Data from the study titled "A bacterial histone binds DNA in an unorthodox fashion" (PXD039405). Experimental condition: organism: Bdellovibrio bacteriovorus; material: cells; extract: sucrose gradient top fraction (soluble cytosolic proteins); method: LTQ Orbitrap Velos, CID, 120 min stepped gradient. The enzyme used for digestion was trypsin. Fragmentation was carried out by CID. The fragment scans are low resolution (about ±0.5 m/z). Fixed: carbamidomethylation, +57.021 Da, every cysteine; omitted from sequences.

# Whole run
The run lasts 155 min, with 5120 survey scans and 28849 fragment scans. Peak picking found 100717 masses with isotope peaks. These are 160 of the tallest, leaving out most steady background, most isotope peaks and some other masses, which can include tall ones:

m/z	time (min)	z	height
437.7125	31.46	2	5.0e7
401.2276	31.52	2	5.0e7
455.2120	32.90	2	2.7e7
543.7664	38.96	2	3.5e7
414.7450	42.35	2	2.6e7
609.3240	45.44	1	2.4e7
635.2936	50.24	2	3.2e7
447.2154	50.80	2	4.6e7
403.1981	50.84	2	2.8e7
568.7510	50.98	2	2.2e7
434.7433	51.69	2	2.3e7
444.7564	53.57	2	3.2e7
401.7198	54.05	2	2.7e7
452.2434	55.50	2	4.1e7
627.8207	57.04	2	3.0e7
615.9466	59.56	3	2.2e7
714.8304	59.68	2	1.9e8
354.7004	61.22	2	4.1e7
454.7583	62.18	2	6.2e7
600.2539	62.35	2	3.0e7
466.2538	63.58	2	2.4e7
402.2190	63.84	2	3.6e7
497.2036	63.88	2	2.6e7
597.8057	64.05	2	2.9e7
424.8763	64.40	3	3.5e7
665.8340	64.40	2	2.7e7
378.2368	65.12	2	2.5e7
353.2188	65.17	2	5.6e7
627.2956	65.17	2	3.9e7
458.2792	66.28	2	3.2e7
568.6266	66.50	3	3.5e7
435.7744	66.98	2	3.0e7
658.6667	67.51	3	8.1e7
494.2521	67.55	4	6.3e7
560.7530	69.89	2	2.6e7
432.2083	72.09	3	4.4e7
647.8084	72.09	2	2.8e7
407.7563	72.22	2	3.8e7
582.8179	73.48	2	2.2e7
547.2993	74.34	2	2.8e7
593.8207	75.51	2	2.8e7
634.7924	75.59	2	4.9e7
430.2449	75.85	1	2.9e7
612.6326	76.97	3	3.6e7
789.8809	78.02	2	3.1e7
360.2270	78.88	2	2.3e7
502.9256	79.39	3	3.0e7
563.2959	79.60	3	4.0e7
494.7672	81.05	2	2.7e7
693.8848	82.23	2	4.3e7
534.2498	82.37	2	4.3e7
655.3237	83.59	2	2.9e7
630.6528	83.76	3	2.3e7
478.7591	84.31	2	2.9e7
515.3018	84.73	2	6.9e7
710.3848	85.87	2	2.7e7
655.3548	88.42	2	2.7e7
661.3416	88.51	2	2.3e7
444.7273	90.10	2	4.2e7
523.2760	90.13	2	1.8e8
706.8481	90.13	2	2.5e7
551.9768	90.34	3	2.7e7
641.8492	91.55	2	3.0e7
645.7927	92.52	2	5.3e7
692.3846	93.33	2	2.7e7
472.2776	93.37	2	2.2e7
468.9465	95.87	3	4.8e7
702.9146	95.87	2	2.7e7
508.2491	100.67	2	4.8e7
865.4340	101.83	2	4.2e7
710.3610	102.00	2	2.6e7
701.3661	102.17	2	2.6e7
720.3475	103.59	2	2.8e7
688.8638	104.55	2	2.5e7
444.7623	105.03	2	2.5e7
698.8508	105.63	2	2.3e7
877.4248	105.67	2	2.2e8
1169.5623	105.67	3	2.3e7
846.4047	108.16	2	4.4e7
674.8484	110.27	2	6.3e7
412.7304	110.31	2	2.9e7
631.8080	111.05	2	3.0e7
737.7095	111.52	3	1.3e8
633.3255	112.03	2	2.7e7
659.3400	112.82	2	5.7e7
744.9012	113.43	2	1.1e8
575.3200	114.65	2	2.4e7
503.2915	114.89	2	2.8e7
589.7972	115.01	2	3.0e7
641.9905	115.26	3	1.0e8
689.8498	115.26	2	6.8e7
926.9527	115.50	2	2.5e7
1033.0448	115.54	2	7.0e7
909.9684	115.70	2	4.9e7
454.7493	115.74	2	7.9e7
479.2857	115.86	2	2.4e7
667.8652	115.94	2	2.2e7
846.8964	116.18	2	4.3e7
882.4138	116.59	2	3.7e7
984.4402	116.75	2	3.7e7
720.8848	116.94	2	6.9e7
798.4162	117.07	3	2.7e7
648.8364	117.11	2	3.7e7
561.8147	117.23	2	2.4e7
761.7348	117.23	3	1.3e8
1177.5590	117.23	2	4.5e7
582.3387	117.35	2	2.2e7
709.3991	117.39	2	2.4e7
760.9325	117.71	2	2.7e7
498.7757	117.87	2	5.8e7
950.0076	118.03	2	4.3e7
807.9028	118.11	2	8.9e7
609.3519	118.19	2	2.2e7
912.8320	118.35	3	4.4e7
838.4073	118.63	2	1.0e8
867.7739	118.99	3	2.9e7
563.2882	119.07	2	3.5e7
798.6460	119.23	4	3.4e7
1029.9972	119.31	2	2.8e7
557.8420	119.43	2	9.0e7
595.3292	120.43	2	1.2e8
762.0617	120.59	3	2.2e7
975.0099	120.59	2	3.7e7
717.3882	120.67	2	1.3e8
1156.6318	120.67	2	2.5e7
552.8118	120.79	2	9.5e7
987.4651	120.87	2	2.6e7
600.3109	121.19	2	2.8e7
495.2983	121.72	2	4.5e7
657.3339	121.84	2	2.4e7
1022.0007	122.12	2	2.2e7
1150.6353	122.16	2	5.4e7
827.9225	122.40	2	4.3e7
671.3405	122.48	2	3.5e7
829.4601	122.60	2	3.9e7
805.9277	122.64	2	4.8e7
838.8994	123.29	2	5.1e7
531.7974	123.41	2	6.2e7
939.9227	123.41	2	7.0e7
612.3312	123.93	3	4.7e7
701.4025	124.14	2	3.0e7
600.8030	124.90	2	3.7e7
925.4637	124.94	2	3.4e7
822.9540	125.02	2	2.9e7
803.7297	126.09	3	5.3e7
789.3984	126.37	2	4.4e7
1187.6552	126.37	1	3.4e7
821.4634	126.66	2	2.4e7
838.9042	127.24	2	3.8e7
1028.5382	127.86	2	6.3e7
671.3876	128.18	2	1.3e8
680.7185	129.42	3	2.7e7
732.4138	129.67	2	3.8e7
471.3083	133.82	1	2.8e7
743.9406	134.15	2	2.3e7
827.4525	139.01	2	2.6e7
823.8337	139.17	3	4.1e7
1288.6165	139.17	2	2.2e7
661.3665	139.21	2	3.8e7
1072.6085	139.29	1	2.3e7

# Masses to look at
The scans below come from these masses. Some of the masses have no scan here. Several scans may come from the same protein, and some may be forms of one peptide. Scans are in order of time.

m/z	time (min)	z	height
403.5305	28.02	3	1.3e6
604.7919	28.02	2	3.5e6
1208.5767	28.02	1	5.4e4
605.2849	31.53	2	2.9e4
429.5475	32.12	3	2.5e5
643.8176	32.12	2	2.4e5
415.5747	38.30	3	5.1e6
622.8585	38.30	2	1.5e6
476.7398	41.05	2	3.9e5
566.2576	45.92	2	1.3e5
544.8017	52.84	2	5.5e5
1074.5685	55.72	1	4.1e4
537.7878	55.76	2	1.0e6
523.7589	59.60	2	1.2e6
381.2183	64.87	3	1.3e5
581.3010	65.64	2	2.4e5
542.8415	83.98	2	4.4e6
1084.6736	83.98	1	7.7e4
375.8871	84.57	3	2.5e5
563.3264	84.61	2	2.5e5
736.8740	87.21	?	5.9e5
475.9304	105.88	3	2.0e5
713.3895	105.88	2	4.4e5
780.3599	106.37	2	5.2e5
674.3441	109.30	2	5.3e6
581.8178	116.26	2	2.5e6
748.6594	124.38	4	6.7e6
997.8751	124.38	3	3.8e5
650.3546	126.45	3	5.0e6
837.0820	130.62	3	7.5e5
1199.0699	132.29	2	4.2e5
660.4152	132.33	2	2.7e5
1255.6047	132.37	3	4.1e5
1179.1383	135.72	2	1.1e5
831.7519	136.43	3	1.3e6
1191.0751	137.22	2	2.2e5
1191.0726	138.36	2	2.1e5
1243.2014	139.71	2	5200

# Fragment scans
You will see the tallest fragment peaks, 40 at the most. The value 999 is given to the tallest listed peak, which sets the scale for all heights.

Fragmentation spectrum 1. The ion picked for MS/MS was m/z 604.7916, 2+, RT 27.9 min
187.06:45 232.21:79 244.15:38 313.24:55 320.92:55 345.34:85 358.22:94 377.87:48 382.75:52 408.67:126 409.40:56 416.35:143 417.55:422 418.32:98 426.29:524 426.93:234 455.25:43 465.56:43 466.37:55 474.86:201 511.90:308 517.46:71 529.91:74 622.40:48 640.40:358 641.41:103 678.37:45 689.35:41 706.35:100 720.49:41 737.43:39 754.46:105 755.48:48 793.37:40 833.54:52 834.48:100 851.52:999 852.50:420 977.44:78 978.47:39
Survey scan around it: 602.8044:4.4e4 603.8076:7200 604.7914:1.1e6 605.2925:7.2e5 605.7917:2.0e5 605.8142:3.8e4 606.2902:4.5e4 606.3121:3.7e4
Peptide candidates:
1) DAGNPNHSAIGR (high, 99%)
Protein: PhoH-like ATPase (phoH, Q6MPT0)
Interpreted peaks: 232.21 = y2, 345.34 = y3, 416.35 = y4, 640.40 = y6, 320.92 = y6²⁺, 754.46 = y7, 377.87 = y7²⁺, 851.52 = y8, 426.29 = y8²⁺, 511.90 = y10²⁺, 187.06 = b2, 244.15 = b3, 358.22 = b4, 455.25 = b5, 706.35 = b7, 793.37 = b8, 977.44 = b10, 622.40 = y6-H2O, 737.43 = y7-NH3, 833.54 = y8-H2O, 834.48 = y8-NH3, 689.35 = b7-NH3, 678.37 = a7, 641.41 = y6 13C, 755.48 = y7 13C, 852.50 = y8 13C, 978.47 = b10 13C

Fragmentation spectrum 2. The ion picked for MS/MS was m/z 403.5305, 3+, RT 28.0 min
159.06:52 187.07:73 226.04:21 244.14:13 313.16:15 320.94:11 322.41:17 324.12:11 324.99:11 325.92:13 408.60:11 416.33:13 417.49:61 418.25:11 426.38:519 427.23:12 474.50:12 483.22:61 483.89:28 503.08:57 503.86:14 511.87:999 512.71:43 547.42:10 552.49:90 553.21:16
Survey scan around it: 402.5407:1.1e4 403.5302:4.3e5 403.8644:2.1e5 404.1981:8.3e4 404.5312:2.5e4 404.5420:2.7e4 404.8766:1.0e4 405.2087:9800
The same neutral mass as scan 1, in a different charge state and at about the same time. The peaks in common include scan 1's b2, y8²⁺ and y10²⁺.
Peptide candidates:
1) DAGNPNHSAIGR (high, 99%)
Protein: PhoH-like ATPase (phoH, Q6MPT0)
Interpreted peaks: 426.38 = y8²⁺, 483.22 = y9²⁺, 511.87 = y10²⁺, 187.07 = b2, 226.04 = b3-H2O, 159.06 = a2

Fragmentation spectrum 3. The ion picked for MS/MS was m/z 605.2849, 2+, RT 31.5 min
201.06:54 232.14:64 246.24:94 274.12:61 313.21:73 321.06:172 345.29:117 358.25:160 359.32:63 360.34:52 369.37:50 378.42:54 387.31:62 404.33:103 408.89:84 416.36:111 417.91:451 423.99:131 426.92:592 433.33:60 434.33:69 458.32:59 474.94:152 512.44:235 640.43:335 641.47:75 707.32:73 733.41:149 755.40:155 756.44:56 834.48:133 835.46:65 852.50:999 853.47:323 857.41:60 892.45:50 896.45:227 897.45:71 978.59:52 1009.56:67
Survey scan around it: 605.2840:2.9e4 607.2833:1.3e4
Against scan 1, the neutral mass is about 0.99 Da heavier. Shared peaks include that scan's b4, y2, y3, y4, y6 and y6²⁺.
Peptide candidates:
1) DAGNPN[Deamidated]HSAIGR (high, 98%)
Protein: PhoH-like ATPase (phoH, Q6MPT0)
Interpreted peaks: 232.14 = y2, 345.29 = y3, 416.36 = y4, 640.43 = y6, 321.06 = y6²⁺, 755.40 = y7, 378.42 = y7²⁺, 852.50 = y8, 426.92 = y8²⁺, 512.44 = y10²⁺, 358.25 = b4, 707.32 = b7, 433.33 = b9²⁺, 978.59 = b10, 369.37 = y7-H2O²⁺, 834.48 = y8-H2O, 417.91 = y8-H2O²⁺, 474.94 = y9-H2O²⁺, 641.47 = y6 13C, 756.44 = y7 13C, 853.47 = y8 13C

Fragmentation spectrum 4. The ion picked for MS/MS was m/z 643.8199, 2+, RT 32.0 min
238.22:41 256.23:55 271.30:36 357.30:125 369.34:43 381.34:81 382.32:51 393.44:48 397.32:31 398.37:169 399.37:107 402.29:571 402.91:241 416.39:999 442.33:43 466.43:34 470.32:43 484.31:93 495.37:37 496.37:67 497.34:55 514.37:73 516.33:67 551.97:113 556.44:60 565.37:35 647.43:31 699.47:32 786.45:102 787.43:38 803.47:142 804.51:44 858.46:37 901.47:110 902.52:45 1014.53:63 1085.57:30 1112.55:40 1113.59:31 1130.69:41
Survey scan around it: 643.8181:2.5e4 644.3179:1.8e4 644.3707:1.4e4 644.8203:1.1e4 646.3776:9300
Peptide candidates:
1) SPALDSCPQRR (high, 98%)
Protein: Small ribosomal subunit protein uS12 (rpsL, Q6MJ11)
Interpreted peaks: 556.44 = y4, 803.47 = y6, 402.29 = y6²⁺, 516.33 = y8²⁺, 551.97 = y9²⁺, 256.23 = b3, 369.34 = b4, 484.31 = b5, 1112.55 = b10, 442.33 = y3-NH3, 699.47 = y5-NH3, 786.45 = y6-NH3, 901.47 = y7-NH3, 1014.53 = y8-NH3, 1085.57 = y9-NH3, 238.22 = b3-H2O, 466.43 = b5-H2O, 787.43 = y6-NH3 13C, 804.51 = y6 13C, 902.52 = y7-NH3 13C, 1113.59 = b10 13C

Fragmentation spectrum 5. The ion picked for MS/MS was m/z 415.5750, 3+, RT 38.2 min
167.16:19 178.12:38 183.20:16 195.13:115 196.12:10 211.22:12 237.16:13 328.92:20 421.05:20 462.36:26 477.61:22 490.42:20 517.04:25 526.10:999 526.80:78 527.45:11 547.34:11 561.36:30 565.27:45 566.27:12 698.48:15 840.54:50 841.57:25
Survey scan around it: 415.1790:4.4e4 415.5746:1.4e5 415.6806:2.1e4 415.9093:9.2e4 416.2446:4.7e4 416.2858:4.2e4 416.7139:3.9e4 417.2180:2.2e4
Peptide candidates:
1) GHPIAAHVTLTK (high, 99%)
Protein: PhoH-like ATPase (phoH, Q6MPT0)
Interpreted peaks: 462.36 = y4, 561.36 = y5, 698.48 = y6, 840.54 = y8, 421.05 = y8²⁺, 477.61 = y9²⁺, 526.10 = y10²⁺, 195.13 = b2, 547.34 = b6, 517.04 = y10-H2O²⁺, 178.12 = b2-NH3, 841.57 = y8 13C

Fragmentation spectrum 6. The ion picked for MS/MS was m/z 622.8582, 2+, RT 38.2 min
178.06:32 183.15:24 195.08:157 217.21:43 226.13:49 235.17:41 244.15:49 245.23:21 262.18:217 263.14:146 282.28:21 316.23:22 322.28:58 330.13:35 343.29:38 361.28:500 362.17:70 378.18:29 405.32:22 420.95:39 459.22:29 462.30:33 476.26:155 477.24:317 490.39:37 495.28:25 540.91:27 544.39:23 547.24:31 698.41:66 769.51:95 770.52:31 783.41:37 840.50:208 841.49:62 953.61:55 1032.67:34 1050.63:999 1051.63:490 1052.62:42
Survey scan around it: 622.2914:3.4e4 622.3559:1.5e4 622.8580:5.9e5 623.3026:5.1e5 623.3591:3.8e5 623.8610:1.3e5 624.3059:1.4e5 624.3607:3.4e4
Same neutral mass as scan 5, at another charge and at about the same time. Recurring here: scan 5's b2, b6, y4, y6, y8, y8²⁺ and y9²⁺.
Peptide candidates:
1) GHPIAAHVTLTK (high, 99%)
Protein: PhoH-like ATPase (phoH, Q6MPT0)
Interpreted peaks: 361.28 = y3, 462.30 = y4, 698.41 = y6, 769.51 = y7, 840.50 = y8, 420.95 = y8²⁺, 953.61 = y9, 477.24 = y9²⁺, 1050.63 = y10, 195.08 = b2, 405.32 = b4, 476.26 = b5, 547.24 = b6, 783.41 = b8, 343.29 = y3-H2O, 544.39 = y5-NH3, 1032.67 = y10-H2O, 178.06 = b2-NH3, 459.22 = b5-NH3, 362.17 = y3 13C, 770.52 = y7 13C, 841.49 = y8 13C, 1051.63 = y10 13C

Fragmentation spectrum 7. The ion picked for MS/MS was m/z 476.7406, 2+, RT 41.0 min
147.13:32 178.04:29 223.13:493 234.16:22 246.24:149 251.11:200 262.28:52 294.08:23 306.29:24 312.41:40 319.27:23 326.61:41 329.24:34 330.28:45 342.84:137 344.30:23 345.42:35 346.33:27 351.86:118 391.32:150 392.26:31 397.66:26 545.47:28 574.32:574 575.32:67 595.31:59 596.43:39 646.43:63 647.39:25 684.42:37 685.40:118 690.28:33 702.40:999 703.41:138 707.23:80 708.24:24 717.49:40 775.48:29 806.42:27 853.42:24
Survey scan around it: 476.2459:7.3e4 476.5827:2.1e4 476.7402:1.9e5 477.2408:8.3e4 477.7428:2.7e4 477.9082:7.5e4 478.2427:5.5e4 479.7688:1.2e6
Peptide candidates:
1) SYQVNDVK (high, 98%)
Protein: Ferrochelatase (hemH, Q6MHT3)
Interpreted peaks: 147.13 = y1, 246.24 = y2, 574.32 = y5, 702.40 = y6, 351.86 = y6²⁺, 251.11 = b2, 707.23 = b6, 806.42 = b7, 684.42 = y6-H2O, 685.40 = y6-NH3, 342.84 = y6-H2O²⁺, 690.28 = b6-NH3, 223.13 = a2, 703.41 = y6 13C, 708.24 = b6 13C

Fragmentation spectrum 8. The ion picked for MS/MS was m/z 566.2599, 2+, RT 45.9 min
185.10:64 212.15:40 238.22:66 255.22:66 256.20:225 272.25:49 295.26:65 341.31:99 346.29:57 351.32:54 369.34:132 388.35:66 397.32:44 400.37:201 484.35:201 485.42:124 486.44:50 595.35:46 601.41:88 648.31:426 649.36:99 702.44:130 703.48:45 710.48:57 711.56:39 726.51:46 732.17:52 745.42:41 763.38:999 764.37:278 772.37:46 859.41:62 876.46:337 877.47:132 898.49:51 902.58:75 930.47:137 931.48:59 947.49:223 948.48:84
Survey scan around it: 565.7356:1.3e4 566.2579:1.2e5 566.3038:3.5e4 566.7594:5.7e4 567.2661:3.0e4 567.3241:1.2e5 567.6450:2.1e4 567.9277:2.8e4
Peptide candidates:
1) SPALDSCPQ[Deamidated]R (low, 45%)
Protein: Small ribosomal subunit protein uS12 (rpsL, Q6MJ11), if the peptide is right
Interpreted peaks: 648.31 = y5, 763.38 = y6, 876.46 = y7, 947.49 = y8, 185.10 = b2, 256.20 = b3, 369.34 = b4, 484.35 = b5, 745.42 = y6-H2O, 859.41 = y7-NH3, 930.47 = y8-NH3, 238.22 = b3-H2O, 351.32 = b4-H2O, 341.31 = a4, 649.36 = y5 13C, 764.37 = y6 13C, 877.47 = y7 13C, 931.48 = y8-NH3 13C, 948.48 = y8 13C

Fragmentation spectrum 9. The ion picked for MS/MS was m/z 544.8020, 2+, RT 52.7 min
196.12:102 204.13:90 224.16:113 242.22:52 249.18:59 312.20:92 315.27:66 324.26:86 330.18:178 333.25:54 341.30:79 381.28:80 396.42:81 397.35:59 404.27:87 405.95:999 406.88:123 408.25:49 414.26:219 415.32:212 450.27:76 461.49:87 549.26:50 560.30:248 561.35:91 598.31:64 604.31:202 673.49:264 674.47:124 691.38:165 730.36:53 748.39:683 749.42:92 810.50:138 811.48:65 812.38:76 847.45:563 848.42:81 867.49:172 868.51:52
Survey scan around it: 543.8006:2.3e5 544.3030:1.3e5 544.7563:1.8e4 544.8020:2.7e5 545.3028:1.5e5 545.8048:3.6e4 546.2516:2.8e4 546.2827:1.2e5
Peptide candidates:
1) QLVGSVTAEGK (high, 99%)
Protein: YicC family protein (Bd1567, Q6MMQ8)
Interpreted peaks: 204.13 = y2, 333.25 = y3, 404.27 = y4, 604.31 = y6, 691.38 = y7, 748.39 = y8, 847.45 = y9, 242.22 = b2, 341.30 = b3, 315.27 = y3-H2O, 730.36 = y8-H2O, 224.16 = b2-H2O, 324.26 = b3-NH3, 381.28 = b4-NH3, 867.49 = b9-H2O, 749.42 = y8 13C, 848.42 = y9 13C

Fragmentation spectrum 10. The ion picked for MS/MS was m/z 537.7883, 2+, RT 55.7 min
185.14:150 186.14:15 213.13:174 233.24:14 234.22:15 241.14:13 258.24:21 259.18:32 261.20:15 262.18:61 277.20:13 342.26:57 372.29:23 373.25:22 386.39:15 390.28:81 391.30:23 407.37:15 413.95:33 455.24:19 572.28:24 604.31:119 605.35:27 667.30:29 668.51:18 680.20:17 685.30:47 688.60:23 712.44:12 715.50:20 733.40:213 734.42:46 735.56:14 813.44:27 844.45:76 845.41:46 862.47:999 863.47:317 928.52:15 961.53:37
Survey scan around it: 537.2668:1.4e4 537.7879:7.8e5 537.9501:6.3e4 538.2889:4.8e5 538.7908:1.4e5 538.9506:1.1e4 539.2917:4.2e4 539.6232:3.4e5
Peptide candidates:
1) LVEETLQDK (high, 99%)
Protein: Ferrochelatase (hemH, Q6MHT3)
Interpreted peaks: 262.18 = y2, 390.28 = y3, 604.31 = y5, 733.40 = y6, 862.47 = y7, 961.53 = y8, 213.13 = b2, 342.26 = b3, 572.28 = b5, 685.30 = b6, 813.44 = b7, 928.52 = b8, 372.29 = y3-H2O, 844.45 = y7-H2O, 667.30 = b6-H2O, 185.14 = a2, 391.30 = y3 13C, 605.35 = y5 13C, 734.42 = y6 13C, 863.47 = y7 13C

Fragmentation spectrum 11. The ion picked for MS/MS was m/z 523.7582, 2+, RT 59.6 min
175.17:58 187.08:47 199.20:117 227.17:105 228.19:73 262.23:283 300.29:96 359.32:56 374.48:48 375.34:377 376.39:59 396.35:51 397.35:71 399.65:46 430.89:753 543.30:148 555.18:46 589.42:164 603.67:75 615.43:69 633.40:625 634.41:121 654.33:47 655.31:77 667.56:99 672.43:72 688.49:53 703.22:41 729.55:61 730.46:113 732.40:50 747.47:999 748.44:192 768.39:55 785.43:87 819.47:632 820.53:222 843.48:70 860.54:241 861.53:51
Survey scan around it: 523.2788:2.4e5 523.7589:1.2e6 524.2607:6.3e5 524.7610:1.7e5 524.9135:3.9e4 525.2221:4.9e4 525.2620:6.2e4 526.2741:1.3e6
Peptide candidates:
1) ADINEELSR (high, 99%)
Protein: YicC family protein (Bd1567, Q6MMQ8)
Interpreted peaks: 175.17 = y1, 262.23 = y2, 375.34 = y3, 633.40 = y5, 747.47 = y6, 374.48 = y6²⁺, 860.54 = y7, 430.89 = y7²⁺, 187.08 = b2, 300.29 = b3, 543.30 = b5, 672.43 = b6, 785.43 = b7, 615.43 = y5-H2O, 729.55 = y6-H2O, 730.46 = y6-NH3, 843.48 = y7-NH3, 396.35 = b4-H2O, 397.35 = b4-NH3, 654.33 = b6-H2O, 655.31 = b6-NH3, 768.39 = b7-NH3, 376.39 = y3 13C, 634.41 = y5 13C, 748.44 = y6 13C, 861.53 = y7 13C

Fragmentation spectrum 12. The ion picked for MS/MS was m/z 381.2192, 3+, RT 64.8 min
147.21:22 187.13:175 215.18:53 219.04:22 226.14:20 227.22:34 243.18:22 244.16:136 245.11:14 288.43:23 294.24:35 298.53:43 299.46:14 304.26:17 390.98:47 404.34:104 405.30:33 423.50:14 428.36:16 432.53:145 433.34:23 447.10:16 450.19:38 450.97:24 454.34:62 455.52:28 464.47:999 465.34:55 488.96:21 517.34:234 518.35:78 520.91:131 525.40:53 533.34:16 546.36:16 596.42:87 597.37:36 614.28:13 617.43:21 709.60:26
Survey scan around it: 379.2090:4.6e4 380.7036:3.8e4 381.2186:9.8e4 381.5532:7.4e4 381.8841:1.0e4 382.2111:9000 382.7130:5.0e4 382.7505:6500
Peptide candidates:
1) TLM[Oxidation]AIAAGLHK (high, 99%)
Protein: PhoH-like ATPase (phoH, Q6MPT0)
Interpreted peaks: 147.21 = y1, 454.34 = y4, 525.40 = y5, 596.42 = y6, 709.60 = y7, 390.98 = y8²⁺, 464.47 = y9²⁺, 520.91 = y10²⁺, 215.18 = b2, 546.36 = b5, 617.43 = b6, 187.13 = a2, 597.37 = y6 13C

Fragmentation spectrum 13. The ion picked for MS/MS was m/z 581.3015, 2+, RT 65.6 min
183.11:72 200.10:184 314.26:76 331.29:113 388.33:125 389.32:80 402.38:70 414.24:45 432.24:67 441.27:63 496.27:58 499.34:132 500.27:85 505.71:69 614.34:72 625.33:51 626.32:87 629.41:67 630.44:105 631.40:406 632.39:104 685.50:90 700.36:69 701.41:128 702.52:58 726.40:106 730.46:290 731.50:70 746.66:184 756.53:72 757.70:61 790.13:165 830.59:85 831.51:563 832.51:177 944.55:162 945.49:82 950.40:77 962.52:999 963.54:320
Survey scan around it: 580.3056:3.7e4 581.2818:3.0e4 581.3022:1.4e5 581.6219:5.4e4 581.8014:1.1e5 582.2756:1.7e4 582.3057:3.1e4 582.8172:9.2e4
Peptide candidates:
1) AQMTVNDALAK (high, 99%)
Protein: YicC family protein (Bd1567, Q6MMQ8)
Interpreted peaks: 402.38 = y4, 631.40 = y6, 730.46 = y7, 831.51 = y8, 962.52 = y9, 200.10 = b2, 432.24 = b4, 499.34 = y5-H2O, 614.34 = y6-NH3, 183.11 = b2-NH3, 414.24 = b4-H2O, 331.29 = y3 or b3, 944.55 = b9 or y9-H2O, 632.39 = y6 13C, 731.50 = y7 13C, 832.51 = y8 13C, 963.54 = y9 13C

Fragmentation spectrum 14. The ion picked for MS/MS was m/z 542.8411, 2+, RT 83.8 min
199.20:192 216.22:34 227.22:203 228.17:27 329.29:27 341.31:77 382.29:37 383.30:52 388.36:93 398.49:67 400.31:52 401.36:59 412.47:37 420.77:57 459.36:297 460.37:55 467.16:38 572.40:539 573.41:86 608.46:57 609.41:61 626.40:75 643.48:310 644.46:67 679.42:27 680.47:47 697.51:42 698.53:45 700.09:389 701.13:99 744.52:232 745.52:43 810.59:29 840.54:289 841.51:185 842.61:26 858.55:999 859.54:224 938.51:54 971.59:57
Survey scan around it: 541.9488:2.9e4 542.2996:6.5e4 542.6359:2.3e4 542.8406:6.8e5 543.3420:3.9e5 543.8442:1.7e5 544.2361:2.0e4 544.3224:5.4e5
Peptide candidates:
1) ILNTALALQK (high, 99%)
Protein: PhoH-like ATPase (phoH, Q6MPT0)
Interpreted peaks: 388.36 = y3, 459.36 = y4, 572.40 = y5, 643.48 = y6, 744.52 = y7, 858.55 = y8, 971.59 = y9, 227.22 = b2, 341.31 = b3, 697.51 = b7, 810.59 = b8, 938.51 = b9, 840.54 = y8-H2O, 608.46 = b6-H2O, 609.41 = b6-NH3, 679.42 = b7-H2O, 680.47 = b7-NH3, 199.20 = a2, 460.37 = y4 13C, 573.41 = y5 13C, 644.46 = y6 13C, 745.52 = y7 13C, 859.54 = y8 13C

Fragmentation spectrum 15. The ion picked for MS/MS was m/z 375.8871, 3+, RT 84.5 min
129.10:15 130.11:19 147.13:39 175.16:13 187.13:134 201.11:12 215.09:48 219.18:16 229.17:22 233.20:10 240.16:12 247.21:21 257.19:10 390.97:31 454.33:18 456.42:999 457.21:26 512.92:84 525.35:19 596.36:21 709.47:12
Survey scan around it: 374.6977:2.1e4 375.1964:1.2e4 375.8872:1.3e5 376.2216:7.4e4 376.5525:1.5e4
Against scan 12, the neutral mass is about 16.00 Da lighter. Recurring here: scan 12's b2, y1, y4, y5, y6, y7 and y8²⁺. Moved by the same mass, divided by the ion's charge: that scan's y9²⁺ to 456.42, y10²⁺ to 512.92.
Peptide candidates:
1) TLMAIAAGLHK (high, 99%)
Protein: PhoH-like ATPase (phoH, Q6MPT0)
Interpreted peaks: 147.13 = y1, 454.33 = y4, 525.35 = y5, 596.36 = y6, 709.47 = y7, 390.97 = y8²⁺, 456.42 = y9²⁺, 512.92 = y10²⁺, 215.09 = b2, 187.13 = a2

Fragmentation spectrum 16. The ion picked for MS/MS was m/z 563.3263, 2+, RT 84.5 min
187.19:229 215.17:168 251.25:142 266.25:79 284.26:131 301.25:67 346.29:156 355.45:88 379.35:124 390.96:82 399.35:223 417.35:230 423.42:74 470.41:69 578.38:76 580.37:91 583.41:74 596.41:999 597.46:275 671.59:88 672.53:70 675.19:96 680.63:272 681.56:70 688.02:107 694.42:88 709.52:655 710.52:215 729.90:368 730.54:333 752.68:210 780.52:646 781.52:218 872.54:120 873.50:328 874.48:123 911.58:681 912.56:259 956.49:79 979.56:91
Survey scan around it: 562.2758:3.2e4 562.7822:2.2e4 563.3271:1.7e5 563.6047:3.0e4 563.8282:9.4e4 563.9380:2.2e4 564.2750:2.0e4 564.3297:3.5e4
The same neutral mass as scan 15, at another charge and at about the same time. The peaks in common include that scan's b2, y6, y7 and y8²⁺.
Peptide candidates:
1) TLMAIAAGLHK (high, 99%)
Protein: PhoH-like ATPase (phoH, Q6MPT0)
Interpreted peaks: 284.26 = y2, 596.41 = y6, 709.52 = y7, 355.45 = y7²⁺, 780.52 = y8, 390.96 = y8²⁺, 911.58 = y9, 215.17 = b2, 346.29 = b3, 417.35 = b4, 979.56 = b10, 266.25 = y2-H2O, 379.35 = y3-H2O, 578.38 = y6-H2O, 399.35 = b4-H2O, 583.41 = b6-H2O, 187.19 = a2, 597.46 = y6 13C, 710.52 = y7 13C, 781.52 = y8 13C, 912.56 = y9 13C

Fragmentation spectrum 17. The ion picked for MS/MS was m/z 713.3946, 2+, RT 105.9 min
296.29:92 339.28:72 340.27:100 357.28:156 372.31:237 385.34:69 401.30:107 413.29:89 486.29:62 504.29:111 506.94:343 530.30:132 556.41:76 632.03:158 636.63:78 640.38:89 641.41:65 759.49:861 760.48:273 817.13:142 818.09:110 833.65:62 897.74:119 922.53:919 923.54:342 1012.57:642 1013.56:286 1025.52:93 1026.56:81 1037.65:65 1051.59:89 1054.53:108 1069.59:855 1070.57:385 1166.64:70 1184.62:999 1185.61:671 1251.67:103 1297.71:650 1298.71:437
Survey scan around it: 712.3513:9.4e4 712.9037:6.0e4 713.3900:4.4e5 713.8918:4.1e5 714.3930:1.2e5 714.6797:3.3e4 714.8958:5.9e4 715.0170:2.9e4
Peptide candidates:
1) KLDFYTQELLR (high, 99%)
Protein: YicC family protein (Bd1567, Q6MMQ8)
Interpreted peaks: 401.30 = y3, 530.30 = y4, 759.49 = y6, 922.53 = y7, 1069.59 = y8, 1184.62 = y9, 1297.71 = y10, 357.28 = b3, 504.29 = b4, 1025.52 = b8, 1251.67 = b10, 1051.59 = y8-H2O, 1166.64 = y9-H2O, 339.28 = b3-H2O, 340.27 = b3-NH3, 486.29 = b4-H2O, 640.38 = y5-H2O or y10-H2O²⁺, 760.48 = y6 13C, 923.54 = y7 13C, 1070.57 = y8 13C, 1185.61 = y9 13C, 1298.71 = y10 13C

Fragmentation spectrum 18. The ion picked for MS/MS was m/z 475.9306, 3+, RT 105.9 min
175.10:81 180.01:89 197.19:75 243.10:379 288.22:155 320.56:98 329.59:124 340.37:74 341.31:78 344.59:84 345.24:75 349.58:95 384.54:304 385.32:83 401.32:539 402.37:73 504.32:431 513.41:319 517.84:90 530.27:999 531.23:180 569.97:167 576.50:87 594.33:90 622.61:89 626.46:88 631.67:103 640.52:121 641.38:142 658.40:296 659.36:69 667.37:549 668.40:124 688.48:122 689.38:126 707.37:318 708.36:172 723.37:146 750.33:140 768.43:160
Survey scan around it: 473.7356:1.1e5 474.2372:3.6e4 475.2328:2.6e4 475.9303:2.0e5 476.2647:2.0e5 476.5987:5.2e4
The same neutral mass as scan 17, at another charge and at about the same time. The peaks in common include that scan's b4, y3 and y4.
Peptide candidates:
1) KLDFYTQELLR (high, 99%)
Protein: YicC family protein (Bd1567, Q6MMQ8)
Interpreted peaks: 175.10 = y1, 288.22 = y2, 401.32 = y3, 530.27 = y4, 658.40 = y5, 329.59 = y5²⁺, 504.32 = b4, 667.37 = b5, 768.43 = b6, 384.54 = b6²⁺, 513.41 = b8²⁺, 569.97 = b9²⁺, 626.46 = b10²⁺, 402.37 = y3 13C, 531.23 = y4 13C, 659.36 = y5 13C, 668.40 = b5 13C

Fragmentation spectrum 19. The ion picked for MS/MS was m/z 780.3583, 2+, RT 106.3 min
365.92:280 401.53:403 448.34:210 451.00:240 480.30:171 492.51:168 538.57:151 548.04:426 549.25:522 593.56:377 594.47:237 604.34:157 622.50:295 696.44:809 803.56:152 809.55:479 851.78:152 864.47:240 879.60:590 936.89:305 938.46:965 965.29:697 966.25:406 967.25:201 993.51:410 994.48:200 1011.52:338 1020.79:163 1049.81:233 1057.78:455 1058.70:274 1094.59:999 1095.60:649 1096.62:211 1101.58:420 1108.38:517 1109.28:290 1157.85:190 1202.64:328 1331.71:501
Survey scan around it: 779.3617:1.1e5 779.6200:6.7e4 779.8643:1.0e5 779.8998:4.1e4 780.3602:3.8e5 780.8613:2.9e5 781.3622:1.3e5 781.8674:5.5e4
Peptide candidates:
1) VEETYELFTGEDK (high, 99%)
Protein: YicC family protein (Bd1567, Q6MMQ8)
Interpreted peaks: 448.34 = y4, 549.25 = y5, 696.44 = y6, 809.55 = y7, 938.46 = y8, 1101.58 = y9, 1202.64 = y10, 1331.71 = y11, 622.50 = b5, 864.47 = b7, 1011.52 = b8, 604.34 = b5-H2O, 993.51 = b8-H2O, 1094.59 = b9-H2O, 994.48 = b8-H2O 13C, 1095.60 = b9-H2O 13C

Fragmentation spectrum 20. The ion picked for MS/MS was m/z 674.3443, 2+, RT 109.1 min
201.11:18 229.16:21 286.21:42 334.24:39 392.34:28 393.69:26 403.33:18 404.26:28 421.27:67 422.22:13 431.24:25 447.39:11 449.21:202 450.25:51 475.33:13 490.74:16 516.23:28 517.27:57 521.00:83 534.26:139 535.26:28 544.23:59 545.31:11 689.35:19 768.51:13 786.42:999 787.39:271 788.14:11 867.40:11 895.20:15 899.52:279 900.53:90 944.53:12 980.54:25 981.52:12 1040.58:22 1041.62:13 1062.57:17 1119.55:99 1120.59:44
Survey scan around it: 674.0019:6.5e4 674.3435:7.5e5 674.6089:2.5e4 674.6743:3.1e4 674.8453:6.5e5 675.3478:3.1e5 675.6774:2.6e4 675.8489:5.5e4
Peptide candidates:
1) DIGYLPGDIEQK (high, 99%)
Protein: PhoH-like ATPase (phoH, Q6MPT0)
Interpreted peaks: 404.26 = y3, 517.27 = y4, 786.42 = y7, 393.69 = y7²⁺, 899.52 = y8, 1119.55 = y10, 229.16 = b2, 286.21 = b3, 449.21 = b4, 944.53 = b9, 431.24 = b4-H2O, 544.23 = b5-H2O, 201.11 = a2, 421.27 = a4, 534.26 = a5, 545.31 = b5-H2O 13C, 787.39 = y7 13C, 900.53 = y8 13C, 1120.59 = y10 13C

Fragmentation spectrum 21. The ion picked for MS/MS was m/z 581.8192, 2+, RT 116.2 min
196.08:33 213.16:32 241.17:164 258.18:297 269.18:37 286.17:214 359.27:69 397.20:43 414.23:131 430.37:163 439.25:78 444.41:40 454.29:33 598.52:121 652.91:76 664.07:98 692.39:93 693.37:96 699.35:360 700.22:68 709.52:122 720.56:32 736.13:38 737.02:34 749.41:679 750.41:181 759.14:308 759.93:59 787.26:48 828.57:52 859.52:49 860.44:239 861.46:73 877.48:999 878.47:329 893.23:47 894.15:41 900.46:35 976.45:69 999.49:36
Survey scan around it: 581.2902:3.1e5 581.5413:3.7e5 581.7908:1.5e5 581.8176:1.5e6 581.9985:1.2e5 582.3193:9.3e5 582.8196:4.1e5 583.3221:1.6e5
Peptide candidates:
1) WVQGFADLVK (high, 99%)
Protein: Ferrochelatase (hemH, Q6MHT3)
Interpreted peaks: 359.27 = y3, 692.39 = y6, 749.41 = y7, 877.48 = y8, 439.25 = y8²⁺, 976.45 = y9, 286.17 = b2, 414.23 = b3, 859.52 = y8-H2O, 860.44 = y8-NH3, 430.37 = y8-H2O²⁺, 269.18 = b2-NH3, 397.20 = b3-NH3, 454.29 = b4-NH3, 787.26 = b7-NH3, 900.46 = b8-NH3, 999.49 = b9-NH3, 258.18 = a2, 750.41 = y7 13C, 861.46 = y8-NH3 13C, 878.47 = y8 13C

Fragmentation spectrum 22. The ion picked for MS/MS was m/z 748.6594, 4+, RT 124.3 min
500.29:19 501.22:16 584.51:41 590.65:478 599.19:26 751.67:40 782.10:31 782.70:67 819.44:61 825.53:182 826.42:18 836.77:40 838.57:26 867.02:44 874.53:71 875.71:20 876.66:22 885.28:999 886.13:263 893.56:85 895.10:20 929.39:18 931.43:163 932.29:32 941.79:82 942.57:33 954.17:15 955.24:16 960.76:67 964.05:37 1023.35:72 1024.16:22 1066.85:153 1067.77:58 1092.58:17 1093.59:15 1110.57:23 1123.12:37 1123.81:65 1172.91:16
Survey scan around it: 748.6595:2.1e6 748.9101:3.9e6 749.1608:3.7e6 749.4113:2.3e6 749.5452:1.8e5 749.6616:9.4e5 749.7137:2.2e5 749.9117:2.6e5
Peptide candidates:
1) LSNGFEVISYIPGIGHNLQEHSVVLIR (high, 99%)
Protein: Small ribosomal subunit protein uS12 (rpsL, Q6MJ11)
Interpreted peaks: 751.67 = y13²⁺, 836.77 = y15²⁺, 885.28 = y16²⁺, 590.65 = y16³⁺, 941.79 = y17²⁺, 1023.35 = y18²⁺, 1066.85 = y19²⁺, 1123.12 = y20²⁺, 893.56 = y24³⁺, 931.43 = y25³⁺, 1110.57 = b10, 825.53 = y22³⁺ or b23-H2O³⁺

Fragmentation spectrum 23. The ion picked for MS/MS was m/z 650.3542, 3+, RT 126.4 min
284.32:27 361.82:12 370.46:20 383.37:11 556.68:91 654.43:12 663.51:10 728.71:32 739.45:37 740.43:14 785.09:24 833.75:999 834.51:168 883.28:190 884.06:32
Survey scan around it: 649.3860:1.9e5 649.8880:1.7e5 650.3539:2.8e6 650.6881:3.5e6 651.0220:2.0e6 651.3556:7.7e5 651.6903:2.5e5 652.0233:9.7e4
Peptide candidates:
1) AIVPLMQAADSIWGIHAR (fairly high, 90%)
Protein: PhoH-like ATPase (phoH, Q6MPT0)
Interpreted peaks: 383.37 = y3, 739.45 = y6, 728.71 = y13²⁺, 785.09 = y14²⁺, 833.75 = y15²⁺, 883.28 = y16²⁺, 284.32 = b3, 740.43 = y6 13C

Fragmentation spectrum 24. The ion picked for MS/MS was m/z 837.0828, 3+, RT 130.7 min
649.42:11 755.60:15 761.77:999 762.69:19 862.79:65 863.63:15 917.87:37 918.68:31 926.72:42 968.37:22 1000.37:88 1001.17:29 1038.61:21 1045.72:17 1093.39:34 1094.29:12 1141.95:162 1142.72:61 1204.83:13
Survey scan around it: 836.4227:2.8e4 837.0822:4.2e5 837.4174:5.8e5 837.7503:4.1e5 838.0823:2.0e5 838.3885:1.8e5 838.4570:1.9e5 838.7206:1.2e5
Peptide candidates:
1) LNPWM[Oxidation]QPIFDNVEFLMGADKK (fairly high, 90%)
Protein: PhoH-like ATPase (phoH, Q6MPT0)
Interpreted peaks: 649.42 = y6, 1038.61 = y9, 862.79 = y15²⁺, 926.72 = y16²⁺, 1000.37 = y17²⁺, 1093.39 = y18²⁺, 1141.95 = y19²⁺, 761.77 = y19³⁺

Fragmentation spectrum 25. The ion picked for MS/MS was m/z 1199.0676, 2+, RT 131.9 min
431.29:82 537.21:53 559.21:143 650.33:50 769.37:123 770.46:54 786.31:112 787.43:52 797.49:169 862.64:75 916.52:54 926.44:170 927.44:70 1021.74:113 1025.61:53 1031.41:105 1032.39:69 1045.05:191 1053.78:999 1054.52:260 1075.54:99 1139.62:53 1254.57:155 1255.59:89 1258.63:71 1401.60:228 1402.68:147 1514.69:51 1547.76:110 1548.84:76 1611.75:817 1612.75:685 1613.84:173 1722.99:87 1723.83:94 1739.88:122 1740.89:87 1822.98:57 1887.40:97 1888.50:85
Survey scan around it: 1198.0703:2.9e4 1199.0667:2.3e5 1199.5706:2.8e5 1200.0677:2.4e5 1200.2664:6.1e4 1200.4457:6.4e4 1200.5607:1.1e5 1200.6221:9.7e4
Peptide candidates:
1) LNPWM[Oxidation]QPIFDNVEFLM[Oxidation]GADK (high, 99%)
Protein: PhoH-like ATPase (phoH, Q6MPT0)
Interpreted peaks: 537.21 = y5, 650.33 = y6, 926.44 = y8, 1025.61 = y9, 1139.62 = y10, 1254.57 = y11, 1401.60 = y12, 1514.69 = y13, 1611.75 = y14, 1739.88 = y15, 786.31 = b6, 1258.63 = b10, 769.37 = b6-NH3, 797.49 = y7 or y14-H2O²⁺, 770.46 = b6-NH3 13C, 787.43 = b6 13C, 927.44 = y8 13C, 1255.59 = y11 13C, 1402.68 = y12 13C, 1612.75 = y14 13C, 1740.89 = y15 13C

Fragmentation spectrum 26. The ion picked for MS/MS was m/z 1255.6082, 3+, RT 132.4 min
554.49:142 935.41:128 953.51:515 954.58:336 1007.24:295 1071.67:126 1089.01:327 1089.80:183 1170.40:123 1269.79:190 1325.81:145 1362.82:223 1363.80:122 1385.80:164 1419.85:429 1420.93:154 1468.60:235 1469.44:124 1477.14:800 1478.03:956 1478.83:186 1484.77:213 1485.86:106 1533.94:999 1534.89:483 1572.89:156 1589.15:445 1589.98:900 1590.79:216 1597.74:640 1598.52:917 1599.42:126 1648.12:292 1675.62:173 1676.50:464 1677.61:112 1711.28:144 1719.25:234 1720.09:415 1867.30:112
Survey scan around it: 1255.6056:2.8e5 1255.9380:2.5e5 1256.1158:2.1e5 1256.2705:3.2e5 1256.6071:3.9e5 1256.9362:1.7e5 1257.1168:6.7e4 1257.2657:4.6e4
Peptide candidates:
1) GSLASGVQIDNSETMVYINTDLMLAGMPSELDHQK (low, 60%)
Protein: PhoH-like ATPase (phoH, Q6MPT0), if the peptide is right
Interpreted peaks: 953.51 = y8, 1325.81 = y12, 1007.24 = y18²⁺, 1089.01 = y19²⁺, 1477.14 = y26²⁺, 1597.74 = y28²⁺, 1675.62 = y30²⁺, 1719.25 = y31²⁺, 1589.98 = b16, 935.41 = y8-H2O, 954.58 = y8 13C, 1590.79 = b16 13C

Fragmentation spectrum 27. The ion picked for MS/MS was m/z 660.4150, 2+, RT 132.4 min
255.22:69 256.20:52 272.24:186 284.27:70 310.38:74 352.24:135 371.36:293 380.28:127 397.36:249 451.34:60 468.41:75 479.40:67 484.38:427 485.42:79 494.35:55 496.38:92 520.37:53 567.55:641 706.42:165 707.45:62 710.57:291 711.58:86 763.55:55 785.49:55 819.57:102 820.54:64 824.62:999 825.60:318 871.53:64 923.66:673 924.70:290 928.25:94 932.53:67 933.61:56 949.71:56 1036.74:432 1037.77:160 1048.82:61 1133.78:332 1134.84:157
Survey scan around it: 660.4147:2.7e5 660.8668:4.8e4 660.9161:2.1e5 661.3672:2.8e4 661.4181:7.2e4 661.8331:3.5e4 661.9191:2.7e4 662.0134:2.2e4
Peptide candidates:
1) WPLVNLLIVPR (high, 99%)
Protein: Ferrochelatase (hemH, Q6MHT3)
Interpreted peaks: 272.24 = y2, 371.36 = y3, 484.38 = y4, 710.57 = y6, 824.62 = y7, 923.66 = y8, 1036.74 = y9, 1133.78 = y10, 567.55 = y10²⁺, 284.27 = b2, 397.36 = b3, 496.38 = b4, 949.71 = b8, 1048.82 = b9, 255.22 = y2-NH3, 380.28 = b3-NH3, 706.42 = b6-NH3, 819.57 = b7-NH3, 932.53 = b8-NH3, 468.41 = a4, 485.42 = y4 13C, 707.45 = b6-NH3 13C, 711.58 = y6 13C, 820.54 = b7-NH3 13C, 825.60 = y7 13C, 924.70 = y8 13C, 1037.77 = y9 13C, 1134.84 = y10 13C

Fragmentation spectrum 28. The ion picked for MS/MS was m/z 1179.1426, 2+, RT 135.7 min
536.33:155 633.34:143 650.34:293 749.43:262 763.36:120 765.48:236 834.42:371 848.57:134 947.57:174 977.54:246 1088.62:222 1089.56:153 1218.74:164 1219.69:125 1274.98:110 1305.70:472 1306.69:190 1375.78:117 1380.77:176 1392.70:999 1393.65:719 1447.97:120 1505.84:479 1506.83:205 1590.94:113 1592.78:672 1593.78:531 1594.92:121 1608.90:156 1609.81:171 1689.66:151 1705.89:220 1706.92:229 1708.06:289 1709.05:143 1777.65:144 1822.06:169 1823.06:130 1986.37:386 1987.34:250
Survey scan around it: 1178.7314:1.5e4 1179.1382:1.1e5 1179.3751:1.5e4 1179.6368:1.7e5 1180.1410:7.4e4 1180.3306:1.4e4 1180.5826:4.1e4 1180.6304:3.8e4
Peptide candidates:
1) LGPAELAISISSLQEVVNYPEK (high, 99%)
Protein: CheW2 protein (cheW2, Q6MJF0)
Interpreted peaks: 536.33 = y4, 650.34 = y5, 749.43 = y6, 848.57 = y7, 977.54 = y8, 1218.74 = y10, 1305.70 = y11, 1392.70 = y12, 1505.84 = y13, 1592.78 = y14, 1705.89 = y15, 765.48 = b8, 1380.77 = b14, 1608.90 = b16, 1708.06 = b17, 1822.06 = b18, 633.34 = y5-NH3, 1088.62 = y9-NH3, 1375.78 = y12-NH3, 834.42 = b9-H2O, 947.57 = b10-H2O, 1590.94 = b16-H2O, 1089.56 = y9-NH3 13C, 1219.69 = y10 13C, 1306.69 = y11 13C, 1393.65 = y12 13C, 1506.83 = y13 13C, 1593.78 = y14 13C, 1609.81 = b16 13C, 1706.92 = y15 13C, 1709.05 = b17 13C, 1823.06 = b18 13C

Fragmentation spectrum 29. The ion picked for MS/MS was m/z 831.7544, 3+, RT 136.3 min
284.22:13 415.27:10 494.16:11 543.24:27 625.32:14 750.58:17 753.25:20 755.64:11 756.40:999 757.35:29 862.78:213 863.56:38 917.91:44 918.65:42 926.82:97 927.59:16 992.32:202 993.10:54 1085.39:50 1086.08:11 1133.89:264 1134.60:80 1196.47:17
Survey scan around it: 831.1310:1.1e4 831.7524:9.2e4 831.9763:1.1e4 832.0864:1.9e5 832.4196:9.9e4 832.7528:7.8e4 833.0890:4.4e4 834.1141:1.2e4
Against scan 24, this peptide measures about 15.99 Da lighter. Shared peaks include scan 24's y15²⁺ and y16²⁺. Moved by the same mass, divided by the ion's charge: that scan's y17²⁺ to 992.32, y18²⁺ to 1085.39, y19²⁺ to 1133.89, y19³⁺ to 756.40.
Peptide candidates:
1) LNPWMQPIFDNVEFLMGADKK (fairly high, 90%)
Protein: PhoH-like ATPase (phoH, Q6MPT0)
Interpreted peaks: 543.24 = y14³⁺, 862.78 = y15²⁺, 926.82 = y16²⁺, 992.32 = y17²⁺, 1085.39 = y18²⁺, 1133.89 = y19²⁺, 756.40 = y19³⁺, 753.25 = b6-NH3

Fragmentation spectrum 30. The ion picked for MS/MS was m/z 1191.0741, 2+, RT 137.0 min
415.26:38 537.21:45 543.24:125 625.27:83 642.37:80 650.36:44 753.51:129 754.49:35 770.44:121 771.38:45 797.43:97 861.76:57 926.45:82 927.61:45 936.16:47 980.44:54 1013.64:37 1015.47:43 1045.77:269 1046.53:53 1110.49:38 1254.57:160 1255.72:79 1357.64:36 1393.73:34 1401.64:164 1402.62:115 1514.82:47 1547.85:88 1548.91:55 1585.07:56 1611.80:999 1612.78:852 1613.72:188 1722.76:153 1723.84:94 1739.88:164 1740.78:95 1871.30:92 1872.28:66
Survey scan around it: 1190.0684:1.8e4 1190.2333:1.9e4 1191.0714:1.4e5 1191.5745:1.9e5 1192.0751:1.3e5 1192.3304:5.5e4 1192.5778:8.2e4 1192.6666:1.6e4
Against scan 25, the neutral mass is about 15.99 Da lighter. Recurring here: scan 25's y5, y6, y8, y11, y12, y13, y14 and y15. Shifted by that mass: scan 25's b6 to 770.44.
Peptide candidates:
1) LNPWMQPIFDNVEFLM[Oxidation]GADK (high, 99%)
Protein: PhoH-like ATPase (phoH, Q6MPT0)
Interpreted peaks: 537.21 = y5, 650.36 = y6, 797.43 = y7, 926.45 = y8, 1254.57 = y11, 1401.64 = y12, 1514.82 = y13, 1611.80 = y14, 1739.88 = y15, 936.16 = y16²⁺, 642.37 = b5, 770.44 = b6, 980.44 = b8, 1722.76 = y15-NH3, 625.27 = b5-NH3, 753.51 = b6-NH3, 1110.49 = b9-NH3, 754.49 = b6-NH3 13C, 771.38 = b6 13C, 927.61 = y8 13C, 1255.72 = y11 13C, 1402.62 = y12 13C, 1612.78 = y14 13C, 1723.84 = y15-NH3 13C, 1740.78 = y15 13C

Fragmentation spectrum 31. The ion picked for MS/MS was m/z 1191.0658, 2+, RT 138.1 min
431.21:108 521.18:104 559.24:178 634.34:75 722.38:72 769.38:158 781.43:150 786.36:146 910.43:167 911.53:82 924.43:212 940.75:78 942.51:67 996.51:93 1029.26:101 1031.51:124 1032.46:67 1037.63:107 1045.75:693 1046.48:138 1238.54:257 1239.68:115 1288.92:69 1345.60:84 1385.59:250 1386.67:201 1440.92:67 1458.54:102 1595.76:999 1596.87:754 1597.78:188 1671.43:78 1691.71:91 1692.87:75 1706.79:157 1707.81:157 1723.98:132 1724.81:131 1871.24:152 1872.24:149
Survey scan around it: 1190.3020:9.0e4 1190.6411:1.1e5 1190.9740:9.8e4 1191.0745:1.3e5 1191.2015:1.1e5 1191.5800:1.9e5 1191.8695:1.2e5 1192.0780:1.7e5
Compared with scan 25, this peptide measures about 16.00 Da lighter. Shared peaks include that scan's b6. Moved by the same mass: scan 25's y5 to 521.18, y6 to 634.34, y8 to 910.43, y11 to 1238.54, y12 to 1385.59.
Peptide candidates:
1) LNPWM[Oxidation]QPIFDNVEFLMGADK (high, 99%)
Protein: PhoH-like ATPase (phoH, Q6MPT0)
Interpreted peaks: 521.18 = y5, 634.34 = y6, 781.43 = y7, 910.43 = y8, 1238.54 = y11, 1385.59 = y12, 1595.76 = y14, 1723.98 = y15, 1029.26 = y17²⁺, 786.36 = b6, 996.51 = b8, 1706.79 = y15-NH3, 769.38 = b6-NH3, 911.53 = y8 13C, 1239.68 = y11 13C, 1386.67 = y12 13C, 1596.87 = y14 13C, 1707.81 = y15-NH3 13C, 1724.81 = y15 13C

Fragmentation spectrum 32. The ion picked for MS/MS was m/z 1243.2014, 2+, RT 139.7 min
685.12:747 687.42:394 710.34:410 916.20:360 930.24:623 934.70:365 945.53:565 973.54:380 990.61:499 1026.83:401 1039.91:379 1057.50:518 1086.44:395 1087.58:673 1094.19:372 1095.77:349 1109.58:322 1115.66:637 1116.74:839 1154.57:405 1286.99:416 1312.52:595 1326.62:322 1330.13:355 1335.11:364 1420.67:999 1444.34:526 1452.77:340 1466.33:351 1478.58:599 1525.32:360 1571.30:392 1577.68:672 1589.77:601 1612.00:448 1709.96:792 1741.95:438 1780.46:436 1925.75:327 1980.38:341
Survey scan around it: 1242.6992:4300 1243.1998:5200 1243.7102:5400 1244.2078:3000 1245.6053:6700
Peptide candidates: unassigned

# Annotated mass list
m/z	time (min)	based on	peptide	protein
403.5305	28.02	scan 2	DAGNPNHSAIGR	phoH
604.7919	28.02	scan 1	DAGNPNHSAIGR	phoH
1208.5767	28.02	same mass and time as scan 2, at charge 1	DAGNPNHSAIGR	phoH
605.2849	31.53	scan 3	DAGNPN[Deamidated]HSAIGR	phoH
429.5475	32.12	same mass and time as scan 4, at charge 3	SPALDSCPQRR	rpsL
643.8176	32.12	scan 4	SPALDSCPQRR	rpsL
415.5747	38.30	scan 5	GHPIAAHVTLTK	phoH
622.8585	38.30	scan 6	GHPIAAHVTLTK	phoH
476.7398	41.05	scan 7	SYQVNDVK	hemH
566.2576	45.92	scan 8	SPALDSCPQ[Deamidated]R (only a guess)	rpsL, if the peptide is right
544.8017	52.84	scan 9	QLVGSVTAEGK	YicC family protein (Q6MMQ8)
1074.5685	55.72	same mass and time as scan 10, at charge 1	LVEETLQDK	hemH
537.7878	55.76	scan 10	LVEETLQDK	hemH
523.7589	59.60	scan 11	ADINEELSR	YicC family protein (Q6MMQ8)
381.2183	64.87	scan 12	TLM[Oxidation]AIAAGLHK	phoH
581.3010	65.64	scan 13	AQMTVNDALAK	YicC family protein (Q6MMQ8)
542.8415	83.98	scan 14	ILNTALALQK	phoH
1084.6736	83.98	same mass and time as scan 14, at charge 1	ILNTALALQK	phoH
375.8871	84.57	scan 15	TLMAIAAGLHK	phoH
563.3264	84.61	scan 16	TLMAIAAGLHK	phoH
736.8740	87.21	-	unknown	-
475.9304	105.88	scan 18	KLDFYTQELLR	YicC family protein (Q6MMQ8)
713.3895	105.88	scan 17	KLDFYTQELLR	YicC family protein (Q6MMQ8)
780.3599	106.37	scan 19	VEETYELFTGEDK	YicC family protein (Q6MMQ8)
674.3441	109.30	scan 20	DIGYLPGDIEQK	phoH
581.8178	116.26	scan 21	WVQGFADLVK	hemH
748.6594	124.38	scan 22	LSNGFEVISYIPGIGHNLQEHSVVLIR	rpsL
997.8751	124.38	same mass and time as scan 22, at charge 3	LSNGFEVISYIPGIGHNLQEHSVVLIR	rpsL
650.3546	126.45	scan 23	AIVPLMQAADSIWGIHAR	phoH
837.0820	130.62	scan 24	LNPWM[Oxidation]QPIFDNVEFLMGADKK	phoH
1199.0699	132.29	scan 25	LNPWM[Oxidation]QPIFDNVEFLM[Oxidation]GADK	phoH
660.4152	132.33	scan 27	WPLVNLLIVPR	hemH
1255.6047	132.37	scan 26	GSLASGVQIDNSETMVYINTDLMLAGMPSELDHQK (uncertain)	phoH, if the peptide is right
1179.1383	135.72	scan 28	LGPAELAISISSLQEVVNYPEK	cheW2
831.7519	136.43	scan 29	LNPWMQPIFDNVEFLMGADKK	phoH
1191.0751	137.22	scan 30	LNPWMQPIFDNVEFLM[Oxidation]GADK	phoH
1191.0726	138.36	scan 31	LNPWM[Oxidation]QPIFDNVEFLMGADK	phoH
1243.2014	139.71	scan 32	unknown	-

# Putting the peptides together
- Scans 1, 2, 3, 5, 6, 12, 14, 15, 16, 20, 23, 24, 25, 29, 30 and 31: 8 peptides of PhoH-like ATPase (phoH, Q6MPT0). These scans cover residues 117-126, 205-216, 223-240, 270-280, 302-334 and 422-433 of its 447 residues. Scan 26 may belong here too.
- Scans 4 and 22: 2 peptides of Small ribosomal subunit protein uS12 (rpsL, Q6MJ11). These scans cover residues 21-31 and 57-83 of its 124 residues. Scan 8 may belong here too.
- Scans 7, 10, 21 and 27: 4 peptides of Ferrochelatase (hemH, Q6MHT3). These scans cover residues 16-23, 44-54, 174-182 and 324-333 of its 335 residues.
- Scans 9, 11, 13, 17, 18 and 19: 5 peptides of YicC family protein (Bd1567, Q6MMQ8). These scans cover residues 76-86, 119-131, 217-225 and 235-256 of its 292 residues.